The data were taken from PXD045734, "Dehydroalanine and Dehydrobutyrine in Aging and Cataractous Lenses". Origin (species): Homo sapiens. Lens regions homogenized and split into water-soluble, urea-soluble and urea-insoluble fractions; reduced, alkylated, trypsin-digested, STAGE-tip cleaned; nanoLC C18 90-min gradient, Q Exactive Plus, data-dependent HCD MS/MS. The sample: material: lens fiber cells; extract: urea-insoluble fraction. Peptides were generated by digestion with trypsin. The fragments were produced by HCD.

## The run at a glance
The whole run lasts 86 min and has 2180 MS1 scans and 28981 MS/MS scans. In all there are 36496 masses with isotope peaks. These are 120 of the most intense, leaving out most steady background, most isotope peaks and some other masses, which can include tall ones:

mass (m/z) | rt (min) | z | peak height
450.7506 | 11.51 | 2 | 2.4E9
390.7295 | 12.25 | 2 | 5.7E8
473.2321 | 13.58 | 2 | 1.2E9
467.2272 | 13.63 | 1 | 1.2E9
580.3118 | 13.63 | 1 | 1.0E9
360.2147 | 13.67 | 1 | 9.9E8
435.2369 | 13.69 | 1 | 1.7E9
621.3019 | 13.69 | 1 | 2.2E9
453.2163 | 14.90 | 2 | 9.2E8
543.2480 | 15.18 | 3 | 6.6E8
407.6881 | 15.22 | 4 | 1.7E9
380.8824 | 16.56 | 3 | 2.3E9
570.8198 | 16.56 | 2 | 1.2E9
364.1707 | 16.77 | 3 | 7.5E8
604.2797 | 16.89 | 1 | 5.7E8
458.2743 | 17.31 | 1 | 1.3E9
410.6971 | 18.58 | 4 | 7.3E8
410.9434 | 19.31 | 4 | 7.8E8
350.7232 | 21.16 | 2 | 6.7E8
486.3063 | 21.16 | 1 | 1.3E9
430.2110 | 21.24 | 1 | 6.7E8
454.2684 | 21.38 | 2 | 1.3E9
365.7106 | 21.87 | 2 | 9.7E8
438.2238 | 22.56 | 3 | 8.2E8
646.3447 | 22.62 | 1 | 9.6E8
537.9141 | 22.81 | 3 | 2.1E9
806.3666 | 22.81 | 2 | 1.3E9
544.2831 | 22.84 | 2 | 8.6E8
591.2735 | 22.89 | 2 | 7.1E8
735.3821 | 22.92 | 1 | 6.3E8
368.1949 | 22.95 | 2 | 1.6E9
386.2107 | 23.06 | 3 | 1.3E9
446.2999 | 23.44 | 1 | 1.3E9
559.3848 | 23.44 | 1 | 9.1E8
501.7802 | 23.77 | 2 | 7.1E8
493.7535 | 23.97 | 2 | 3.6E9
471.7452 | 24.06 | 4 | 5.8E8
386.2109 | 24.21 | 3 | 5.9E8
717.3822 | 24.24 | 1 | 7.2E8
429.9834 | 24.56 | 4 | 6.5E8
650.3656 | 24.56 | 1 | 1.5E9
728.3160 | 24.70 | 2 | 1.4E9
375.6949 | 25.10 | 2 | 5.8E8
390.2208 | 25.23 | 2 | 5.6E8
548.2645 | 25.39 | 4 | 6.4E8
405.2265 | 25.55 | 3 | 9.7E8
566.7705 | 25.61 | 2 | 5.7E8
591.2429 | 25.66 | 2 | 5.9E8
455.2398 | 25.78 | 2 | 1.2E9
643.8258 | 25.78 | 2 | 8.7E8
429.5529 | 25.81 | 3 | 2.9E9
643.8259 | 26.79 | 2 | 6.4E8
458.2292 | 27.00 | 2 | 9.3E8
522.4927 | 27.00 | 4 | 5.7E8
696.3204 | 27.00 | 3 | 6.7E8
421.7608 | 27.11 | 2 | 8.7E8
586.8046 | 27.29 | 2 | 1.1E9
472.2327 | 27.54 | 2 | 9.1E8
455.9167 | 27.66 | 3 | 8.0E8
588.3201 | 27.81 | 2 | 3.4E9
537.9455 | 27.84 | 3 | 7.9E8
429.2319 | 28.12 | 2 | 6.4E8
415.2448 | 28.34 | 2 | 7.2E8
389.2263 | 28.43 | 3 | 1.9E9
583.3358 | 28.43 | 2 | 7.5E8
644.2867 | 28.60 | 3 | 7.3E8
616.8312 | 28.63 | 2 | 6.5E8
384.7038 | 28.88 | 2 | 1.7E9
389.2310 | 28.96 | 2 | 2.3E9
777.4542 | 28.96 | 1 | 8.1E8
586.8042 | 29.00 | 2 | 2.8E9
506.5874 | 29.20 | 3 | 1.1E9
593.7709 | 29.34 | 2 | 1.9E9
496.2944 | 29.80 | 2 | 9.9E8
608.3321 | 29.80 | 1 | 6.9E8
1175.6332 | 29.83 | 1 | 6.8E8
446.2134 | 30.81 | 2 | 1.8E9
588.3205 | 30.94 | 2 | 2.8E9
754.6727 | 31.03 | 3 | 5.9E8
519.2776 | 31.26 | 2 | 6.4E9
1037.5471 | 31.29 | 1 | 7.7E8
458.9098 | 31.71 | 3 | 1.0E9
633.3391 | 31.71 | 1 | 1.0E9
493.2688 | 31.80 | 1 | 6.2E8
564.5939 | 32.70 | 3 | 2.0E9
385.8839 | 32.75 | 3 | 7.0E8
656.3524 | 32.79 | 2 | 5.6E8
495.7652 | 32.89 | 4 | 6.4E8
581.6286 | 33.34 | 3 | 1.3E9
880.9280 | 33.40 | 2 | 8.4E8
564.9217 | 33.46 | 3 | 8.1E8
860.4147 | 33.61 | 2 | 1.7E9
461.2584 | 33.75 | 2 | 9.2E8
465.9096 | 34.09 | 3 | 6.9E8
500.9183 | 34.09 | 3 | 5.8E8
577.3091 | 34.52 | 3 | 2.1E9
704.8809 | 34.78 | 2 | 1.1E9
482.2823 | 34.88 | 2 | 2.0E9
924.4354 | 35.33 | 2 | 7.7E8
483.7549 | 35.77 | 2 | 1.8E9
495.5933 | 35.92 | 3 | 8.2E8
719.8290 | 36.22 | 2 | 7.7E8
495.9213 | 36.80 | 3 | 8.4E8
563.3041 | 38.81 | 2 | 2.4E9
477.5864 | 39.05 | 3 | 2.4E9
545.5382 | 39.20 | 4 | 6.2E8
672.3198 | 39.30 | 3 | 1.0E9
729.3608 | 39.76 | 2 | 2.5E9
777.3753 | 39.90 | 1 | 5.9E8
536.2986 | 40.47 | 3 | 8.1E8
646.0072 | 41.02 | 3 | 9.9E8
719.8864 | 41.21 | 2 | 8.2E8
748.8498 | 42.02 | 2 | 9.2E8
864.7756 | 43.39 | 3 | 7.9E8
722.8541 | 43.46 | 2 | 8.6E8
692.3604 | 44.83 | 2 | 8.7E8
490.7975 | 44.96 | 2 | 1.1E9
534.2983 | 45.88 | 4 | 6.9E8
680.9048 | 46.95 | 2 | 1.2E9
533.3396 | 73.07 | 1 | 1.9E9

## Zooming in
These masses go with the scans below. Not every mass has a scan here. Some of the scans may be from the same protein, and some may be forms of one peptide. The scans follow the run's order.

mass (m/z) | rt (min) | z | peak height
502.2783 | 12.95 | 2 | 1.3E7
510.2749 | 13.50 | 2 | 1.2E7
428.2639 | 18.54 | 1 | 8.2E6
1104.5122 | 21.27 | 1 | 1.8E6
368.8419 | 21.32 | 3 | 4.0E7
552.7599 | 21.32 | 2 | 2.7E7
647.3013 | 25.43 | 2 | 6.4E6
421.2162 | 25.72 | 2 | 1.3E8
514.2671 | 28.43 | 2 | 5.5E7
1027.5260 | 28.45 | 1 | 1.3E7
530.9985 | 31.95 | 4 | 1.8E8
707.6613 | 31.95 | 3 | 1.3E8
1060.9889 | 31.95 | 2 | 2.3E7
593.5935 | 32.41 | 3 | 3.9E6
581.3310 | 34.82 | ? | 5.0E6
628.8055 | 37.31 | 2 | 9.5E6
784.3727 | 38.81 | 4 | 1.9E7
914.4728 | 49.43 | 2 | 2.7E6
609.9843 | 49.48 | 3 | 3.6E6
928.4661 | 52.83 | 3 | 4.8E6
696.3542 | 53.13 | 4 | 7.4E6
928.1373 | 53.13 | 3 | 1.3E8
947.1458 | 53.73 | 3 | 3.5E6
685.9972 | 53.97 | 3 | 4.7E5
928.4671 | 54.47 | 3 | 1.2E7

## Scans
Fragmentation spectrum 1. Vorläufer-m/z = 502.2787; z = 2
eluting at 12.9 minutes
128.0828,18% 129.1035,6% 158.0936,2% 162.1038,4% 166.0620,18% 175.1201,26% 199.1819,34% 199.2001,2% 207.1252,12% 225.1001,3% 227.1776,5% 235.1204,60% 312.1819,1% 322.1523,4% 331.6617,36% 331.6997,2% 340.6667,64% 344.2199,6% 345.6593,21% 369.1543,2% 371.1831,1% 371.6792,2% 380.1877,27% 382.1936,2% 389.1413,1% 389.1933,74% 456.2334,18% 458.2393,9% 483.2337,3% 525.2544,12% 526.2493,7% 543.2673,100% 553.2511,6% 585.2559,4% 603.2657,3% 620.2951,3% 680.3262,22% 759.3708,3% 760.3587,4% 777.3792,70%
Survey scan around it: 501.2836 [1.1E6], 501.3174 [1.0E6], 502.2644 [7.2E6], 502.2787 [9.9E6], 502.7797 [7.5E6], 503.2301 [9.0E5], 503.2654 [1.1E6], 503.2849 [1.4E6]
Matched peaks:
ion	m/z
y1-NH3	158.0936
y1	175.1201
a2	199.1819
int(PH-CO)	207.1252
int(HS)	225.1001
b2	227.1776
int(PH)	235.1204
y2	312.1819
int(PHS)	322.1523
y6-H2O(2+)	331.6617
y6(2+)	340.6667
int(HSGS)	369.1543
y7-H2O(2+)	380.1877
y7(2+)	389.1933
y4	456.2334
y5-H2O	525.2544
y5	543.2673
int(PHSGSH)	603.2657
y6	680.3262
y7-H2O	759.3708
y7-NH3	760.3587
y7	777.3792
Best candidate: LIPHSGSHR (99%)

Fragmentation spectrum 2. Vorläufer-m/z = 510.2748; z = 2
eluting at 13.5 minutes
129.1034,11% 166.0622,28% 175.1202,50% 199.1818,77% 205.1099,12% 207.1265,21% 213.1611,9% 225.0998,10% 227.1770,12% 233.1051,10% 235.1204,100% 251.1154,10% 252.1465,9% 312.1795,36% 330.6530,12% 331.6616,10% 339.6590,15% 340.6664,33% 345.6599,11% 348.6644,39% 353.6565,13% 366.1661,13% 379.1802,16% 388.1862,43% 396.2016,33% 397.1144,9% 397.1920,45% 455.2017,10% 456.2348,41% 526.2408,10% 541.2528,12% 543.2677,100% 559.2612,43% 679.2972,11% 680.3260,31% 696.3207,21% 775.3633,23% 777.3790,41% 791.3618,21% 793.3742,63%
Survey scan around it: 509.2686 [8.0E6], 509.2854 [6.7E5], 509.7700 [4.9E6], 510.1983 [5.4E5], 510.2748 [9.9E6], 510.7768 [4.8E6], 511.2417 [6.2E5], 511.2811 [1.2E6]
Matched peaks:
ion	m/z
y1	175.1202
a2	199.1818
int(HS)	225.0998
b2	227.1770
int(P(ox)H)	251.1154
y2	312.1795
y6-H2O(2+)	331.6616
y6(2+)	340.6664
y7-H2O(2+)	388.1862
y7(2+)	397.1920
y4	456.2348
y5-NH3	526.2408
y5	543.2677
y6	680.3260
y7-H2O	775.3633
y7	793.3742
Best candidate: LIP(ox)HSGSHR (40%); alternatively LIPH(ox)SGSHR (35%); alternatively anything else (25%)

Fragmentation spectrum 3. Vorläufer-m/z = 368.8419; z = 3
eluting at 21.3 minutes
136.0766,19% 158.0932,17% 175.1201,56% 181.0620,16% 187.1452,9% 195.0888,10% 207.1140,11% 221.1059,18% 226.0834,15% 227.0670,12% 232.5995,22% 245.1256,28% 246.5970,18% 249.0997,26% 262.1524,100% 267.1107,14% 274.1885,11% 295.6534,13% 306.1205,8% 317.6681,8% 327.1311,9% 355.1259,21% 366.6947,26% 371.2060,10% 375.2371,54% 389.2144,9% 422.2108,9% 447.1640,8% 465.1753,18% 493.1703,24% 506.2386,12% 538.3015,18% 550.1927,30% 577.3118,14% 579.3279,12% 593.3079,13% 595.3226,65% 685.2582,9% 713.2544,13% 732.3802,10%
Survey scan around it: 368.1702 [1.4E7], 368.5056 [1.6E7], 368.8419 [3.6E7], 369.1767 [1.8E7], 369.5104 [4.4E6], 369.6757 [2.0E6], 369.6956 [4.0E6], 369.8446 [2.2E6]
Matched peaks:
ion	m/z
immonium Y	136.0766
y1-NH3	158.0932
y1	175.1201
int(HG)	195.0888
b2-H2O	226.0834
b2-NH3	227.0670
y2-NH3	245.1256
b4-H2O(2+)	246.5970
int(EH-H2O)	249.0997
y2	262.1524
int(EH)	267.1107
b3-H2O	355.1259
y6(2+)	366.6947
y3	375.2371
y7-H2O(2+)	422.2108
b4-NH3	493.1703
y4	538.3015
b5-NH3	550.1927
y5-H2O	577.3118
y5	595.3226
b6-NH3	713.2544
y6	732.3802
Best candidate: QDEHGYISR (99%)

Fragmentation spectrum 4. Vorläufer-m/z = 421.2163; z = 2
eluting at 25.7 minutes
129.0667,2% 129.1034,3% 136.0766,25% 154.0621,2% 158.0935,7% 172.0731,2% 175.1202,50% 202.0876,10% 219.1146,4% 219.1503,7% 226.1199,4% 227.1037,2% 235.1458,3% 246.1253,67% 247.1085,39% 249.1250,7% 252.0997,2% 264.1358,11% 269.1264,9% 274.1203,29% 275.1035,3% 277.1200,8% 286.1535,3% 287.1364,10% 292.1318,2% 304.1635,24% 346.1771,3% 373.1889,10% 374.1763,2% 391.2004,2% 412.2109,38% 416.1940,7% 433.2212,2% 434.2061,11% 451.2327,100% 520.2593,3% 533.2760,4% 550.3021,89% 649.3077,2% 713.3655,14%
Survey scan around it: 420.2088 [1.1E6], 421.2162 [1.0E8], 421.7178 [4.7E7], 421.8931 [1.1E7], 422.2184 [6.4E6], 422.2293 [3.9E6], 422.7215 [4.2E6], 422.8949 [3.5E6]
Matched peaks: no ion series assigned
Best candidate: no confident match

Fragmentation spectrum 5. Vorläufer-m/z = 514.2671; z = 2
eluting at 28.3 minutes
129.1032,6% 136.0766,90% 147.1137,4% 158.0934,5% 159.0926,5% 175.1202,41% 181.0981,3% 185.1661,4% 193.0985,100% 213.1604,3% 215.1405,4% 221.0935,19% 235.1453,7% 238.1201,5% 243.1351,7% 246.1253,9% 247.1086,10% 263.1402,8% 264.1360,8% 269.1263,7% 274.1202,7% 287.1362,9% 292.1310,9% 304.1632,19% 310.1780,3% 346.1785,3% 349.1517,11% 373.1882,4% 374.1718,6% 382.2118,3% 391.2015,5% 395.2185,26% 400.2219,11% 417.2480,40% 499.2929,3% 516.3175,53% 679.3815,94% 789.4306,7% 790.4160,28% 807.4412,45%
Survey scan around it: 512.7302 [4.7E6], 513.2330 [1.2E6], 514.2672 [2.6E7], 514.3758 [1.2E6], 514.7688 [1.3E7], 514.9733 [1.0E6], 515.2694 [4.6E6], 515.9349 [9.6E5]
Matched peaks:
ion	m/z
immonium Y	136.0766
y1-NH3	158.0934
y1	175.1202
int(VL-CO)	185.1661
a2	193.0985
int(VL)	213.1604
int(LE-CO)	215.1405
b2	221.0935
int(YV-CO)	235.1453
int(LE)	243.1351
int(YV)	263.1402
int(YQ-CO)	264.1360
y2-NH3	287.1362
int(YQ)	292.1310
y2	304.1632
b3	349.1517
int(QYV)	391.2015
y6-H2O(2+)	395.2185
y3-NH3	400.2219
y3	417.2480
y4-NH3	499.2929
y4	516.3175
y5	679.3815
y6-H2O	789.4306
y6-NH3	790.4160
y6	807.4412
Best candidate: GYQYVLER (99%)

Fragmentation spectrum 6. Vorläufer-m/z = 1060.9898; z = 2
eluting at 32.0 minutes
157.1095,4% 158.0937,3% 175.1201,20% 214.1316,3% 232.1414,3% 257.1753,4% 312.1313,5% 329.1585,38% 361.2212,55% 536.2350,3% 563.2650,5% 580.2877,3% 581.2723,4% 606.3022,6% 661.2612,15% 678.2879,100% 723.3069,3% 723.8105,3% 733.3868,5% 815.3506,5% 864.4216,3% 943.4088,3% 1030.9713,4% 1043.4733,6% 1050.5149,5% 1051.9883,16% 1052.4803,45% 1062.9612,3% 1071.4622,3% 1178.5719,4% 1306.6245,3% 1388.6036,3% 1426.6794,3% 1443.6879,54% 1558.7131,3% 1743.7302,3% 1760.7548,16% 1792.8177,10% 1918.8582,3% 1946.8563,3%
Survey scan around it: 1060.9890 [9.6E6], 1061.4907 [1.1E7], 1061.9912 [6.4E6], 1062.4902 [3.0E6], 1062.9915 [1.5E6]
Matched peaks:
ion	m/z
y1-H2O	157.1095
y1-NH3	158.0937
y1	175.1201
b2	214.1316
b3-NH3	312.1313
b3	329.1585
y3	361.2212
b9(2+)	536.2350
b5	563.2650
y10-NH3(2+)	581.2723
b6-NH3	661.2612
b6	678.2879
b12(2+)	723.3069
b12(2+) iso1	723.8105
y7	733.3868
b7	815.3506
y8	864.4216
b8	943.4088
a9	1043.4733
y9	1050.5149
parent-H2O(2+)	1051.9883
parent-NH3(2+)	1052.4803
b9	1071.4622
y10	1178.5719
y11	1306.6245
b11	1388.6036
y12-NH3	1426.6794
y12	1443.6879
b13	1558.7131
b15-NH3	1743.7302
b15	1760.7548
y15	1792.8177
a17	1918.8582
b17	1946.8563
Best candidate: RGDYADHQQWMGLSDSVR (99%)

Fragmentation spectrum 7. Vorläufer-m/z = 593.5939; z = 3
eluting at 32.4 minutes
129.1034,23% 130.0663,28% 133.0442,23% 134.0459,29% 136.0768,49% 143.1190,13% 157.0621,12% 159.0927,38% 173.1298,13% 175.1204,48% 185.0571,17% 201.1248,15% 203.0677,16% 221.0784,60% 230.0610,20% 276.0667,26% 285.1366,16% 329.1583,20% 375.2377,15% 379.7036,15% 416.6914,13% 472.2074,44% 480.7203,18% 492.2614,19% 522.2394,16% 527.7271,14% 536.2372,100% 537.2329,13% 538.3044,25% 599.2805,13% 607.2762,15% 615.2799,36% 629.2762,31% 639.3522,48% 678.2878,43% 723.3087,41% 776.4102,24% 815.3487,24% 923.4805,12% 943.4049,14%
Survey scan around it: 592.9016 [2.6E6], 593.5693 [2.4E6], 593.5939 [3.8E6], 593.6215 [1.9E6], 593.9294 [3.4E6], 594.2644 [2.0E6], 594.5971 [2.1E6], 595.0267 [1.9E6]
Compared with scan 6, this peptide measures about 342.21 Da lighter. Recurring here: scan 6's b3, b6, b7, b8, b9(2+) and b12(2+).
Matched peaks:
ion	m/z
y1	134.0459
immonium Y	136.0768
immonium W	159.0927
int(LS-CO)	173.1298
int(LS)	201.1248
y2-H2O	203.0677
y2	221.0784
b3	329.1583
b8(2+)	472.2074
b9-NH3(2+)	527.7271
b9(2+)	536.2372
b10(2+)	629.2762
b6	678.2878
b12(2+)	723.3087
b7	815.3487
b8	943.4049
Best candidate: RGDYADHQQWMGLSD (99%)

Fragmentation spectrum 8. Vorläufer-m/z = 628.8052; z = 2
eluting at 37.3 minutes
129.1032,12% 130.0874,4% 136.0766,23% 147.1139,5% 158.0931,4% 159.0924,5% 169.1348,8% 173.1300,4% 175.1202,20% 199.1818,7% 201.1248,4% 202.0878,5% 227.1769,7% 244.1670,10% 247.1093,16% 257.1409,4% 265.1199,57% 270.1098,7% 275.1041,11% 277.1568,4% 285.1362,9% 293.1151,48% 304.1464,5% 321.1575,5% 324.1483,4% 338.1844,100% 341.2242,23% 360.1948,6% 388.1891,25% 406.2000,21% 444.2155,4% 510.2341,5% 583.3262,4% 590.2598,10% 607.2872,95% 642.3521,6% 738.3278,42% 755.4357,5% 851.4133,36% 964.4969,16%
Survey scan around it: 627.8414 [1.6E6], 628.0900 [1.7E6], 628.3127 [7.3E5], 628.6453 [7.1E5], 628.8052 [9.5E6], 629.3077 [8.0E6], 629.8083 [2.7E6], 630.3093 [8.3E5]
Matched peaks:
ion	m/z
immonium Y	136.0766
y1-NH3	158.0931
y1	175.1202
int(LL-CO)	199.1818
int(LL)	227.1769
a2	265.1199
int(PGD)	270.1098
b2-H2O	275.1041
int(YL)	277.1568
b2	293.1151
y5(2+)	304.1464
y2-NH3	321.1575
y2	338.1844
b3-H2O	388.1891
b3	406.2000
y4	510.2341
y5-NH3	590.2598
y5	607.2872
y6	738.3278
y7	851.4133
y8	964.4969
Best candidate: Q(deam)YLLMPGDYR (98%)

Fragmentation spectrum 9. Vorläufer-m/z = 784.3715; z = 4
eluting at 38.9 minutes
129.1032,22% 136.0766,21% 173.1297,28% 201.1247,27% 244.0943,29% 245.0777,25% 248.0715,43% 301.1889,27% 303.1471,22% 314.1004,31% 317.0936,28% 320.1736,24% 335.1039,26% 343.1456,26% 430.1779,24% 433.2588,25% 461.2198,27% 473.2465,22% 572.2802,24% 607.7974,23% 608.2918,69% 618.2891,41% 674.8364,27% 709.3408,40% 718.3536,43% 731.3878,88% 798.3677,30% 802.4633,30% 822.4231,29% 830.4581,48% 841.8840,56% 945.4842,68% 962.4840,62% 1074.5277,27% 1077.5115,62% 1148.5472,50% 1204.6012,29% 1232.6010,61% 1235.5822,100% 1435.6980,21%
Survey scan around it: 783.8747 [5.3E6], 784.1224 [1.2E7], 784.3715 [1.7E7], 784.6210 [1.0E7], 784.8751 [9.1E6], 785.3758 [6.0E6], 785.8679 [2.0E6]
Matched peaks: no ion series assigned
Best candidate: none found

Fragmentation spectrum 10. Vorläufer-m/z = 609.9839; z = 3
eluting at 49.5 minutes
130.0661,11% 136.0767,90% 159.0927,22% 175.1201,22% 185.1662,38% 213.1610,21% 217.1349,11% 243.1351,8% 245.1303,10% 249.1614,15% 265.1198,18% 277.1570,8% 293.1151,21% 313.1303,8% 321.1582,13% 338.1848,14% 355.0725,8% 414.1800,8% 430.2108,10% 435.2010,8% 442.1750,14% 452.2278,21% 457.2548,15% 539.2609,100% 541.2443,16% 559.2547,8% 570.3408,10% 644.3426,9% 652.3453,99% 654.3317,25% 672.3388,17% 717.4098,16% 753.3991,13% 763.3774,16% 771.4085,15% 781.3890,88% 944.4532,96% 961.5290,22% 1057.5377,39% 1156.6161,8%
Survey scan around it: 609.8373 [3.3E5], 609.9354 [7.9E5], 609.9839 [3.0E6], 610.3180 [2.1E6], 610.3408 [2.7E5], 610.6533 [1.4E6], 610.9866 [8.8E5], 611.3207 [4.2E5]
Matched peaks:
ion	m/z
immonium Y	136.0767
immonium W	159.0927
y1	175.1201
a2	185.1662
b2	213.1610
int(LE)	243.1351
int(LY-CO)	249.1614
int(YE-CO)	265.1198
int(LY)	277.1570
int(YE)	293.1151
y2-NH3	321.1582
y2	338.1848
int(GSWV)	430.2108
y3-NH3	435.2010
y3	452.2278
y4	539.2609
a6	644.3426
y5	652.3453
b6-H2O	654.3317
b6	672.3388
b7-H2O	753.3991
y6-H2O	763.3774
b7	771.4085
y6	781.3890
y7	944.4532
y8	1057.5377
y9	1156.6161
Best candidate: VLEGSWVLYELSNYR (99%)

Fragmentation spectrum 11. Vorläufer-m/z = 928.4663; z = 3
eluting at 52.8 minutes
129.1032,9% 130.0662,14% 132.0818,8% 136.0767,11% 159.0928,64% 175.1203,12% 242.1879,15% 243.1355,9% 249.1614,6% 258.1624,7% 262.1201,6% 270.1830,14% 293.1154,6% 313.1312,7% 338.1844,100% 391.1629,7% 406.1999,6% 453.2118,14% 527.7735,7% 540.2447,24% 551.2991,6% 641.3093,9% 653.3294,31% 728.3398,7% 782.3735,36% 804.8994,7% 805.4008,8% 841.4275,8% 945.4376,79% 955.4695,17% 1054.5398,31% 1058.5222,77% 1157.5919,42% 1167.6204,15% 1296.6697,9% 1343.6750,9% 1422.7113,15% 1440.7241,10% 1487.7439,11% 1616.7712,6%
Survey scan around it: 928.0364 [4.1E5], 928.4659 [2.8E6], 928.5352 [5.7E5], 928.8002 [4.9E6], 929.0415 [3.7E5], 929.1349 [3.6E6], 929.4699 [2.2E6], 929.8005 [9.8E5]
Matched peaks:
ion	m/z
immonium Y	136.0767
immonium W	159.0928
y1	175.1203
int(EI)	243.1355
b2	262.1201
int(YE)	293.1154
y2	338.1844
b3	391.1629
int(LYE)	406.1999
y3	453.2118
b9(2+)	527.7735
y4	540.2447
b5	641.3093
y5	653.3294
b6	728.3398
y6	782.3735
b14-H2O(2+)	804.8994
b14-H2O(2+) iso1	805.4008
b7	841.4275
y7	945.4376
b8	955.4695
b9	1054.5398
y8	1058.5222
y9	1157.5919
b10	1167.6204
b11	1296.6697
y10	1343.6750
b13-H2O	1422.7113
b13	1440.7241
y13	1616.7712
Best candidate: FNEIHSLNVLEGSWVLYELSN(deam)YR (99%)

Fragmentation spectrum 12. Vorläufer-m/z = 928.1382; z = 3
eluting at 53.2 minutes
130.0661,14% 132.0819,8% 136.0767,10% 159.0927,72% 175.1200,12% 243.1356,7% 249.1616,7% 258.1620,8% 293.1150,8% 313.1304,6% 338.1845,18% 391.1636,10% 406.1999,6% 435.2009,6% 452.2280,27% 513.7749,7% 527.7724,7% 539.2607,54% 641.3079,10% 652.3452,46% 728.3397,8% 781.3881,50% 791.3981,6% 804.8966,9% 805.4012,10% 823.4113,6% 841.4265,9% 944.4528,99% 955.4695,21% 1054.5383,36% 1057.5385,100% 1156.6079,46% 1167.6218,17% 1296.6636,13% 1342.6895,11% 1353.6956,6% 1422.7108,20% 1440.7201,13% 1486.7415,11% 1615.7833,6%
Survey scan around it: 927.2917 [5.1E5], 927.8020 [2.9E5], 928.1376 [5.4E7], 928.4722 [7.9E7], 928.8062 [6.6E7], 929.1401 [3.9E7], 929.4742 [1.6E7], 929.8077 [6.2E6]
Compared with scan 11, the neutral mass is about 0.98 Da lighter. The peaks in common include that scan's b8, b9, b9(2+), b10, b11, b13, y1 and y2. Moved by the same mass: scan 11's y3 to 452.2280, y4 to 539.2607, y5 to 652.3452, y6 to 781.3881, y7 to 944.4528.
Matched peaks:
ion	m/z
immonium Y	136.0767
immonium W	159.0927
y1	175.1200
int(EI)	243.1356
int(YE)	293.1150
y2	338.1845
b3	391.1636
int(LYE)	406.1999
y3-NH3	435.2009
y3	452.2280
b9(2+)	527.7724
y4	539.2607
b5	641.3079
y5	652.3452
b6	728.3397
y6	781.3881
b14-H2O(2+)	804.8966
b14-H2O(2+) iso1	805.4012
b7-H2O	823.4113
b7	841.4265
y7	944.4528
b8	955.4695
b9	1054.5383
y8	1057.5385
y9	1156.6079
b10	1167.6218
b11	1296.6636
y10	1342.6895
b12	1353.6956
b13-H2O	1422.7108
b13	1440.7201
y12	1486.7415
y13	1615.7833
Best candidate: FNEIHSLNVLEGSWVLYELSNYR (99%)

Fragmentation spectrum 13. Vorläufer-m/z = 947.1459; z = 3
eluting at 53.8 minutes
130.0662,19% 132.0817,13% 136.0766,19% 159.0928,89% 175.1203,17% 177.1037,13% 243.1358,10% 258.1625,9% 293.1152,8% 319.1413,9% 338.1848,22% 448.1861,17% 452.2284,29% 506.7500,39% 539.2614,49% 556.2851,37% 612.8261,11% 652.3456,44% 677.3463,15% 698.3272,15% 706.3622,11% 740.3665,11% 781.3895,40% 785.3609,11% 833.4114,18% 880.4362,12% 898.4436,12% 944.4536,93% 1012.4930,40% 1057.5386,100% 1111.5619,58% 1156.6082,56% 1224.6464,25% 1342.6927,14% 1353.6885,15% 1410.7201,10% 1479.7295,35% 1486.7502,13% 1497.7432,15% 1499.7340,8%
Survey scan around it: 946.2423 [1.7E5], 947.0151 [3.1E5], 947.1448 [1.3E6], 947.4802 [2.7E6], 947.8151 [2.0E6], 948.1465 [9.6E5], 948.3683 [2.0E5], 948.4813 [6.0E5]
Matched peaks:
ion	m/z
immonium Y	136.0766
immonium W	159.0928
y1	175.1203
a1	177.1037
int(EI)	243.1358
int(YE)	293.1152
b2	319.1413
y2	338.1848
b3	448.1861
y3	452.2284
b8(2+)	506.7500
y4	539.2614
b9(2+)	556.2851
b10(2+)	612.8261
y5	652.3456
b11(2+)	677.3463
b5	698.3272
y11-H2O(2+)	706.3622
b13-H2O(2+)	740.3665
y6	781.3895
b6	785.3609
b14-H2O(2+)	833.4114
b7-H2O	880.4362
b7	898.4436
y7	944.4536
b8	1012.4930
y8	1057.5386
b9	1111.5619
y9	1156.6082
b10	1224.6464
y10	1342.6927
b11	1353.6885
b12	1410.7201
b13-H2O	1479.7295
y12	1486.7502
b13	1497.7432
Best candidate: (cam)-FNEIHSLNVLEGSWVLYELSNYR (40%); alternatively anything else (60%)

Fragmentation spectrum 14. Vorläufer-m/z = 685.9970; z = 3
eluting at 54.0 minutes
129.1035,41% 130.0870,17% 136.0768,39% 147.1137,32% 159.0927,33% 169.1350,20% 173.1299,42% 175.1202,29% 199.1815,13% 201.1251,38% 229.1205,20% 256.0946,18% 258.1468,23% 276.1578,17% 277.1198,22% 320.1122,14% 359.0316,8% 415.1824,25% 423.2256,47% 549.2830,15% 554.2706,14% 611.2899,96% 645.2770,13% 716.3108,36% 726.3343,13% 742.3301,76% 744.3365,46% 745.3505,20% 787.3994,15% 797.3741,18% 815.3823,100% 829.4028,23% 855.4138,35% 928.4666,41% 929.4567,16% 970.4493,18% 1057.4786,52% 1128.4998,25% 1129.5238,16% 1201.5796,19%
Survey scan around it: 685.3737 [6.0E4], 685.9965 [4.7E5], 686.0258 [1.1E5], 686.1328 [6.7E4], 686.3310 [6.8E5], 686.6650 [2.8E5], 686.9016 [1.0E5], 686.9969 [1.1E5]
Matched peaks:
ion	m/z
y1-H2O	129.1035
y1-NH3	130.0870
y1	147.1137
a2	169.1350
int(N(deam)L-CO)	201.1251
int(N(deam)L)	229.1205
y2-H2O	258.1468
y2	276.1578
int(FE)	277.1198
int(MGM)	320.1122
int(PSTE)	415.1824
y3	423.2256
y4	554.2706
y5	611.2899
int(PSTETE)	645.2770
b7-H2O	726.3343
y6	742.3301
b7	744.3365
b8-H2O	797.3741
b8	815.3823
y7	855.4138
b9	928.4666
y8	970.4493
y9	1057.4786
y10	1128.4998
b12	1201.5796
Best candidate: VPSTETEALASN(deam)LMGMFEK (99%)

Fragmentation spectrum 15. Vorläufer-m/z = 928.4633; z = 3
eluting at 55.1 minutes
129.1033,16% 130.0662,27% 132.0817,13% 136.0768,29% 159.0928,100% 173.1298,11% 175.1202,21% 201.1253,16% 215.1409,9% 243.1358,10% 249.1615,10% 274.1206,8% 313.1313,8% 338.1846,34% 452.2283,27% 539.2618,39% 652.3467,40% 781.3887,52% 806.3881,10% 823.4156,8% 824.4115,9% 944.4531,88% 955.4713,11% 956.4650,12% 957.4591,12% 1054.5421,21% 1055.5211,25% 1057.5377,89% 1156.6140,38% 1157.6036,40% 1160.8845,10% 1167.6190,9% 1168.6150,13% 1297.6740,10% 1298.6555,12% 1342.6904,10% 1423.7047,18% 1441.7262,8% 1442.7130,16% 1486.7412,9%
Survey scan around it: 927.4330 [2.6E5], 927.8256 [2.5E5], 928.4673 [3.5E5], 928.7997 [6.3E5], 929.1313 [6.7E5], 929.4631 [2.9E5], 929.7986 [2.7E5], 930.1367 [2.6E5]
Compared with scan 12, this peptide measures about 0.98 Da heavier. Shared peaks include that scan's y4, y5, y6, y7, y8, y9, y10 and y12. Shifted by that mass: scan 12's b9 to 1055.5211, b10 to 1168.6150.
Matched peaks:
ion	m/z
immonium Y	136.0768
immonium W	159.0928
int(SL-CO)	173.1298
y1	175.1202
int(SL)	201.1253
int(EI-CO)	215.1409
int(EI)	243.1358
int(SW)	274.1206
y2	338.1846
y3	452.2283
y4	539.2618
y5	652.3467
y6	781.3887
b7-H2O	823.4156
y7	944.4531
b9	1055.5211
y8	1057.5377
y9	1156.6140
b10	1168.6150
y10	1342.6904
b13-H2O	1423.7047
y12	1486.7412
Best candidate: FNEIHSLN(deam)VLEGSWVLYELSNYR (55%); alternatively FN(deam)EIHSLNVLEGSWVLYELSNYR (30%); alternatively anything else (15%)

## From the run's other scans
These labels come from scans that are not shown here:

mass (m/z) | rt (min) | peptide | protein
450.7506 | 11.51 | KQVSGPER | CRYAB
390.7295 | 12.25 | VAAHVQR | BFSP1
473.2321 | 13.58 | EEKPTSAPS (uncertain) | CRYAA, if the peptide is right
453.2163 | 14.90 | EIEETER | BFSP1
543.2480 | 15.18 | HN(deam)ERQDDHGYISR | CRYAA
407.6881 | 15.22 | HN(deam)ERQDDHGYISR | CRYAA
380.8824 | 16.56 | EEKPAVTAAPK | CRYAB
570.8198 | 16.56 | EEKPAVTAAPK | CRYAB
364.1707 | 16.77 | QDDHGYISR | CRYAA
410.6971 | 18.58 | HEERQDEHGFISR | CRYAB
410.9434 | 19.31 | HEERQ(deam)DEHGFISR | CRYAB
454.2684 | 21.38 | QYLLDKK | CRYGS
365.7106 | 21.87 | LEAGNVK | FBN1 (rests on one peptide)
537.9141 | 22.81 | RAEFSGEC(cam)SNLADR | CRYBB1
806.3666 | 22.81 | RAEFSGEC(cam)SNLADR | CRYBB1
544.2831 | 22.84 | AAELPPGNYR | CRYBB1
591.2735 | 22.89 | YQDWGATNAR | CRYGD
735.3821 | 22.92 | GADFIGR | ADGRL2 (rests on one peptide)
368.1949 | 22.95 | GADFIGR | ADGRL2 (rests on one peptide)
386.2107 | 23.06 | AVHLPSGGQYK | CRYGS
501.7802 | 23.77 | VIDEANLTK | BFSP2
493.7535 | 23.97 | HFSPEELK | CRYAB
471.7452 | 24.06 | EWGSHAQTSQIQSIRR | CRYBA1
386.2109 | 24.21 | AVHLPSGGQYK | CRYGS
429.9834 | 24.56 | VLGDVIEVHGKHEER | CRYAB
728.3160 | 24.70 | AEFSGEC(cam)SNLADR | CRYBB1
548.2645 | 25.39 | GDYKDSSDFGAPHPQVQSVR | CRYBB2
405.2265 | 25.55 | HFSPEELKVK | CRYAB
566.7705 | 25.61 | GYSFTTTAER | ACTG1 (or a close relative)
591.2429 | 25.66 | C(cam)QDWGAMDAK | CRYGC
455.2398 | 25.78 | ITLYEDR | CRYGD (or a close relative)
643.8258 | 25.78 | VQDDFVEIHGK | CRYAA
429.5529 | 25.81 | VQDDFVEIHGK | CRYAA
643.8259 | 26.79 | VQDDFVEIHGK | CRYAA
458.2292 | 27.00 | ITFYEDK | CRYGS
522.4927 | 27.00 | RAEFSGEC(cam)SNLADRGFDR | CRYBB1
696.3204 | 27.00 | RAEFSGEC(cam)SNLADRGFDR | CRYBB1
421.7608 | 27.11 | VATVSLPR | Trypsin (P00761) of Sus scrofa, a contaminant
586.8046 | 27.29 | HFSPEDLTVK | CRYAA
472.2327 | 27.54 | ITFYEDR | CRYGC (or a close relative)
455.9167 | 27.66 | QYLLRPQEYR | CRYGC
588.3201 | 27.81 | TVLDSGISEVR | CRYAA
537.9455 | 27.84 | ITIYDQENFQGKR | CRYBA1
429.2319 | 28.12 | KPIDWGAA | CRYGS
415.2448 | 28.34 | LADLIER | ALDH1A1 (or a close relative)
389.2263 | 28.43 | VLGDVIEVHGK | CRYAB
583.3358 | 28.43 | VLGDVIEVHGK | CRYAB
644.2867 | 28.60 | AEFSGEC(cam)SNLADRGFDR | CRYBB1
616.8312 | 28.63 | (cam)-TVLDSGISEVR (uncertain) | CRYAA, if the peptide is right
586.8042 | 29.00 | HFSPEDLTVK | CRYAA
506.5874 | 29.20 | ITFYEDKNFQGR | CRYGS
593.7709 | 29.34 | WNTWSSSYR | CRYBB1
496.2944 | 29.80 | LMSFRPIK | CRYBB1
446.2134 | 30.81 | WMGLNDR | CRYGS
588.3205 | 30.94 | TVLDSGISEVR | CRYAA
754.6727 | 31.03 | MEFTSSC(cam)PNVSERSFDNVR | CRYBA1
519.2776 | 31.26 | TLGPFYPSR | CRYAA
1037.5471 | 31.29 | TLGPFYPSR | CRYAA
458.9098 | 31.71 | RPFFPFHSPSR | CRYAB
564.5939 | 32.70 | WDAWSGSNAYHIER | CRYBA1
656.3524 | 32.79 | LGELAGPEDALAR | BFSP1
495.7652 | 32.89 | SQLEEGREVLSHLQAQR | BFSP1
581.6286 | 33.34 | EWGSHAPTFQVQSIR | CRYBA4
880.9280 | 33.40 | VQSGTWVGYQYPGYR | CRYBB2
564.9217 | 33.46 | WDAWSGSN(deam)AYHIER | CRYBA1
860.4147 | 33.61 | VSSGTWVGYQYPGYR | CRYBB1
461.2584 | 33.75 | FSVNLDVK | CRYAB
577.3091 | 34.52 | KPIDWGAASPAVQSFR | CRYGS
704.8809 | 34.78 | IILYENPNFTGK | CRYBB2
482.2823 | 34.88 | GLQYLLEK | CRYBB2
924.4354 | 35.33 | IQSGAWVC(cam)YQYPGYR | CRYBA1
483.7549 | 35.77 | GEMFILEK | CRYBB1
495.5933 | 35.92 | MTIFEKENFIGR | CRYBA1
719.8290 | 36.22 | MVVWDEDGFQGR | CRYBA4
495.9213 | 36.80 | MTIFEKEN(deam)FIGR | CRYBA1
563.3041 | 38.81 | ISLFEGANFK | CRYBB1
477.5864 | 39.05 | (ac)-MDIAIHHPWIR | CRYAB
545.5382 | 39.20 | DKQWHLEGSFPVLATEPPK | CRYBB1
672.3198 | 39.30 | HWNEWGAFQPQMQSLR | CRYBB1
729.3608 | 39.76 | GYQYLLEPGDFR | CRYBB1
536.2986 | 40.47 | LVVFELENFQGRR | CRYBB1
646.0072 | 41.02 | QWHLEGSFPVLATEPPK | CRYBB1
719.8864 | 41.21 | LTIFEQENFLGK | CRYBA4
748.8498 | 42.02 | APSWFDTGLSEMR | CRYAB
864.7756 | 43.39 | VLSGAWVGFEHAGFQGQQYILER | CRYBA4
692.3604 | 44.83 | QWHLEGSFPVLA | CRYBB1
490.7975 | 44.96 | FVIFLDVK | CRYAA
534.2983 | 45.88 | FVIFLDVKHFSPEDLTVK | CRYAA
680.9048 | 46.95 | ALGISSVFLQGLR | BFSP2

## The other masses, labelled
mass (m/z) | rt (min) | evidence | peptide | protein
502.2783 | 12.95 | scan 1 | LIPHSGSHR | CRYGD
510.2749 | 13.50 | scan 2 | LIP(ox)HSGSHR (only a guess) | CRYGD, if the peptide is right
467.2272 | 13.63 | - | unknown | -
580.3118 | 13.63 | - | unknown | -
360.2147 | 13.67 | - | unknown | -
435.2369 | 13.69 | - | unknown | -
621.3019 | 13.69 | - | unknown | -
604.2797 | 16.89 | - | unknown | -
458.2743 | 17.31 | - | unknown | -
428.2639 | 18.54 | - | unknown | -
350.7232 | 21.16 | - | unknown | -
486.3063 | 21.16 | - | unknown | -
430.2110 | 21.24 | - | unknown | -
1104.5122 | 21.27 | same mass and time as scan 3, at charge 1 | QDEHGYISR | HSPB1
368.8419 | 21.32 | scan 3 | QDEHGYISR | HSPB1
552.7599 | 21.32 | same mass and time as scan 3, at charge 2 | QDEHGYISR | HSPB1
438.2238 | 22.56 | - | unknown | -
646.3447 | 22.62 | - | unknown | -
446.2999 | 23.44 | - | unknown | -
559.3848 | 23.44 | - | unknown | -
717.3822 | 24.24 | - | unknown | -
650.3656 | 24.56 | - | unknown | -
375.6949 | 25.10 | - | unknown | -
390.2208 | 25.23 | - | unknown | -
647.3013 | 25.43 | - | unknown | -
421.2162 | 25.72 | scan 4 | unknown | -
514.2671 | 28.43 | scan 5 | GYQYVLER | CRYBA2
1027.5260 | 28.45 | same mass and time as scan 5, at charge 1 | GYQYVLER | CRYBA2
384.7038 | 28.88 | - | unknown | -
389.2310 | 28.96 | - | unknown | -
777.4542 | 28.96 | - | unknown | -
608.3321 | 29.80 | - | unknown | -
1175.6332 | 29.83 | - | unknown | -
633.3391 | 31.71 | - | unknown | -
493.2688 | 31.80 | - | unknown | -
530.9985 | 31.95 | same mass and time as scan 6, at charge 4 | RGDYADHQQWMGLSDSVR | CRYGD
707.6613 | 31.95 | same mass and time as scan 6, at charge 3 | RGDYADHQQWMGLSDSVR | CRYGD
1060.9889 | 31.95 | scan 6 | RGDYADHQQWMGLSDSVR | CRYGD
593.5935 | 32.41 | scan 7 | RGDYADHQQWMGLSD | CRYGD
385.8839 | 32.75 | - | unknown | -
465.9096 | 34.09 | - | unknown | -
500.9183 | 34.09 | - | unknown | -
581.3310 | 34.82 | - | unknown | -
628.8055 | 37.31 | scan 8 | Q(deam)YLLMPGDYR | CRYGD
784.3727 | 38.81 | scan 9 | unknown | -
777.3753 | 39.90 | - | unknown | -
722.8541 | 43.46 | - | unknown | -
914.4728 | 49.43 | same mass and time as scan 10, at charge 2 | VLEGSWVLYELSNYR | CRYGD
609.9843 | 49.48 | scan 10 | VLEGSWVLYELSNYR | CRYGD
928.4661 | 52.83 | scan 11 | FNEIHSLNVLEGSWVLYELSN(deam)YR | CRYGD
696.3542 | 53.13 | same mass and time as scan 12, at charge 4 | FNEIHSLNVLEGSWVLYELSNYR | CRYGD
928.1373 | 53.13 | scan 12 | FNEIHSLNVLEGSWVLYELSNYR | CRYGD
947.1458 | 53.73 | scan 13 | (cam)-FNEIHSLNVLEGSWVLYELSNYR (only a guess) | CRYGD, if the peptide is right
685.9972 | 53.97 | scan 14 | VPSTETEALASN(deam)LMGMFEK | GDI1
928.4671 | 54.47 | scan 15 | FNEIHSLN(deam)VLEGSWVLYELSNYR (site uncertain) | CRYGD
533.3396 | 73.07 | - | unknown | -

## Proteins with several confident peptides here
- Scans 1, 6, 7, 8, 10, 11, 12 and 15: 6 peptides of Gamma-crystallin D (CRYGD, P07320). These scans cover residues 60-77, 81-89, 118-140 and 143-152 of its 174 residues. Scans 2 and 13 may belong here too.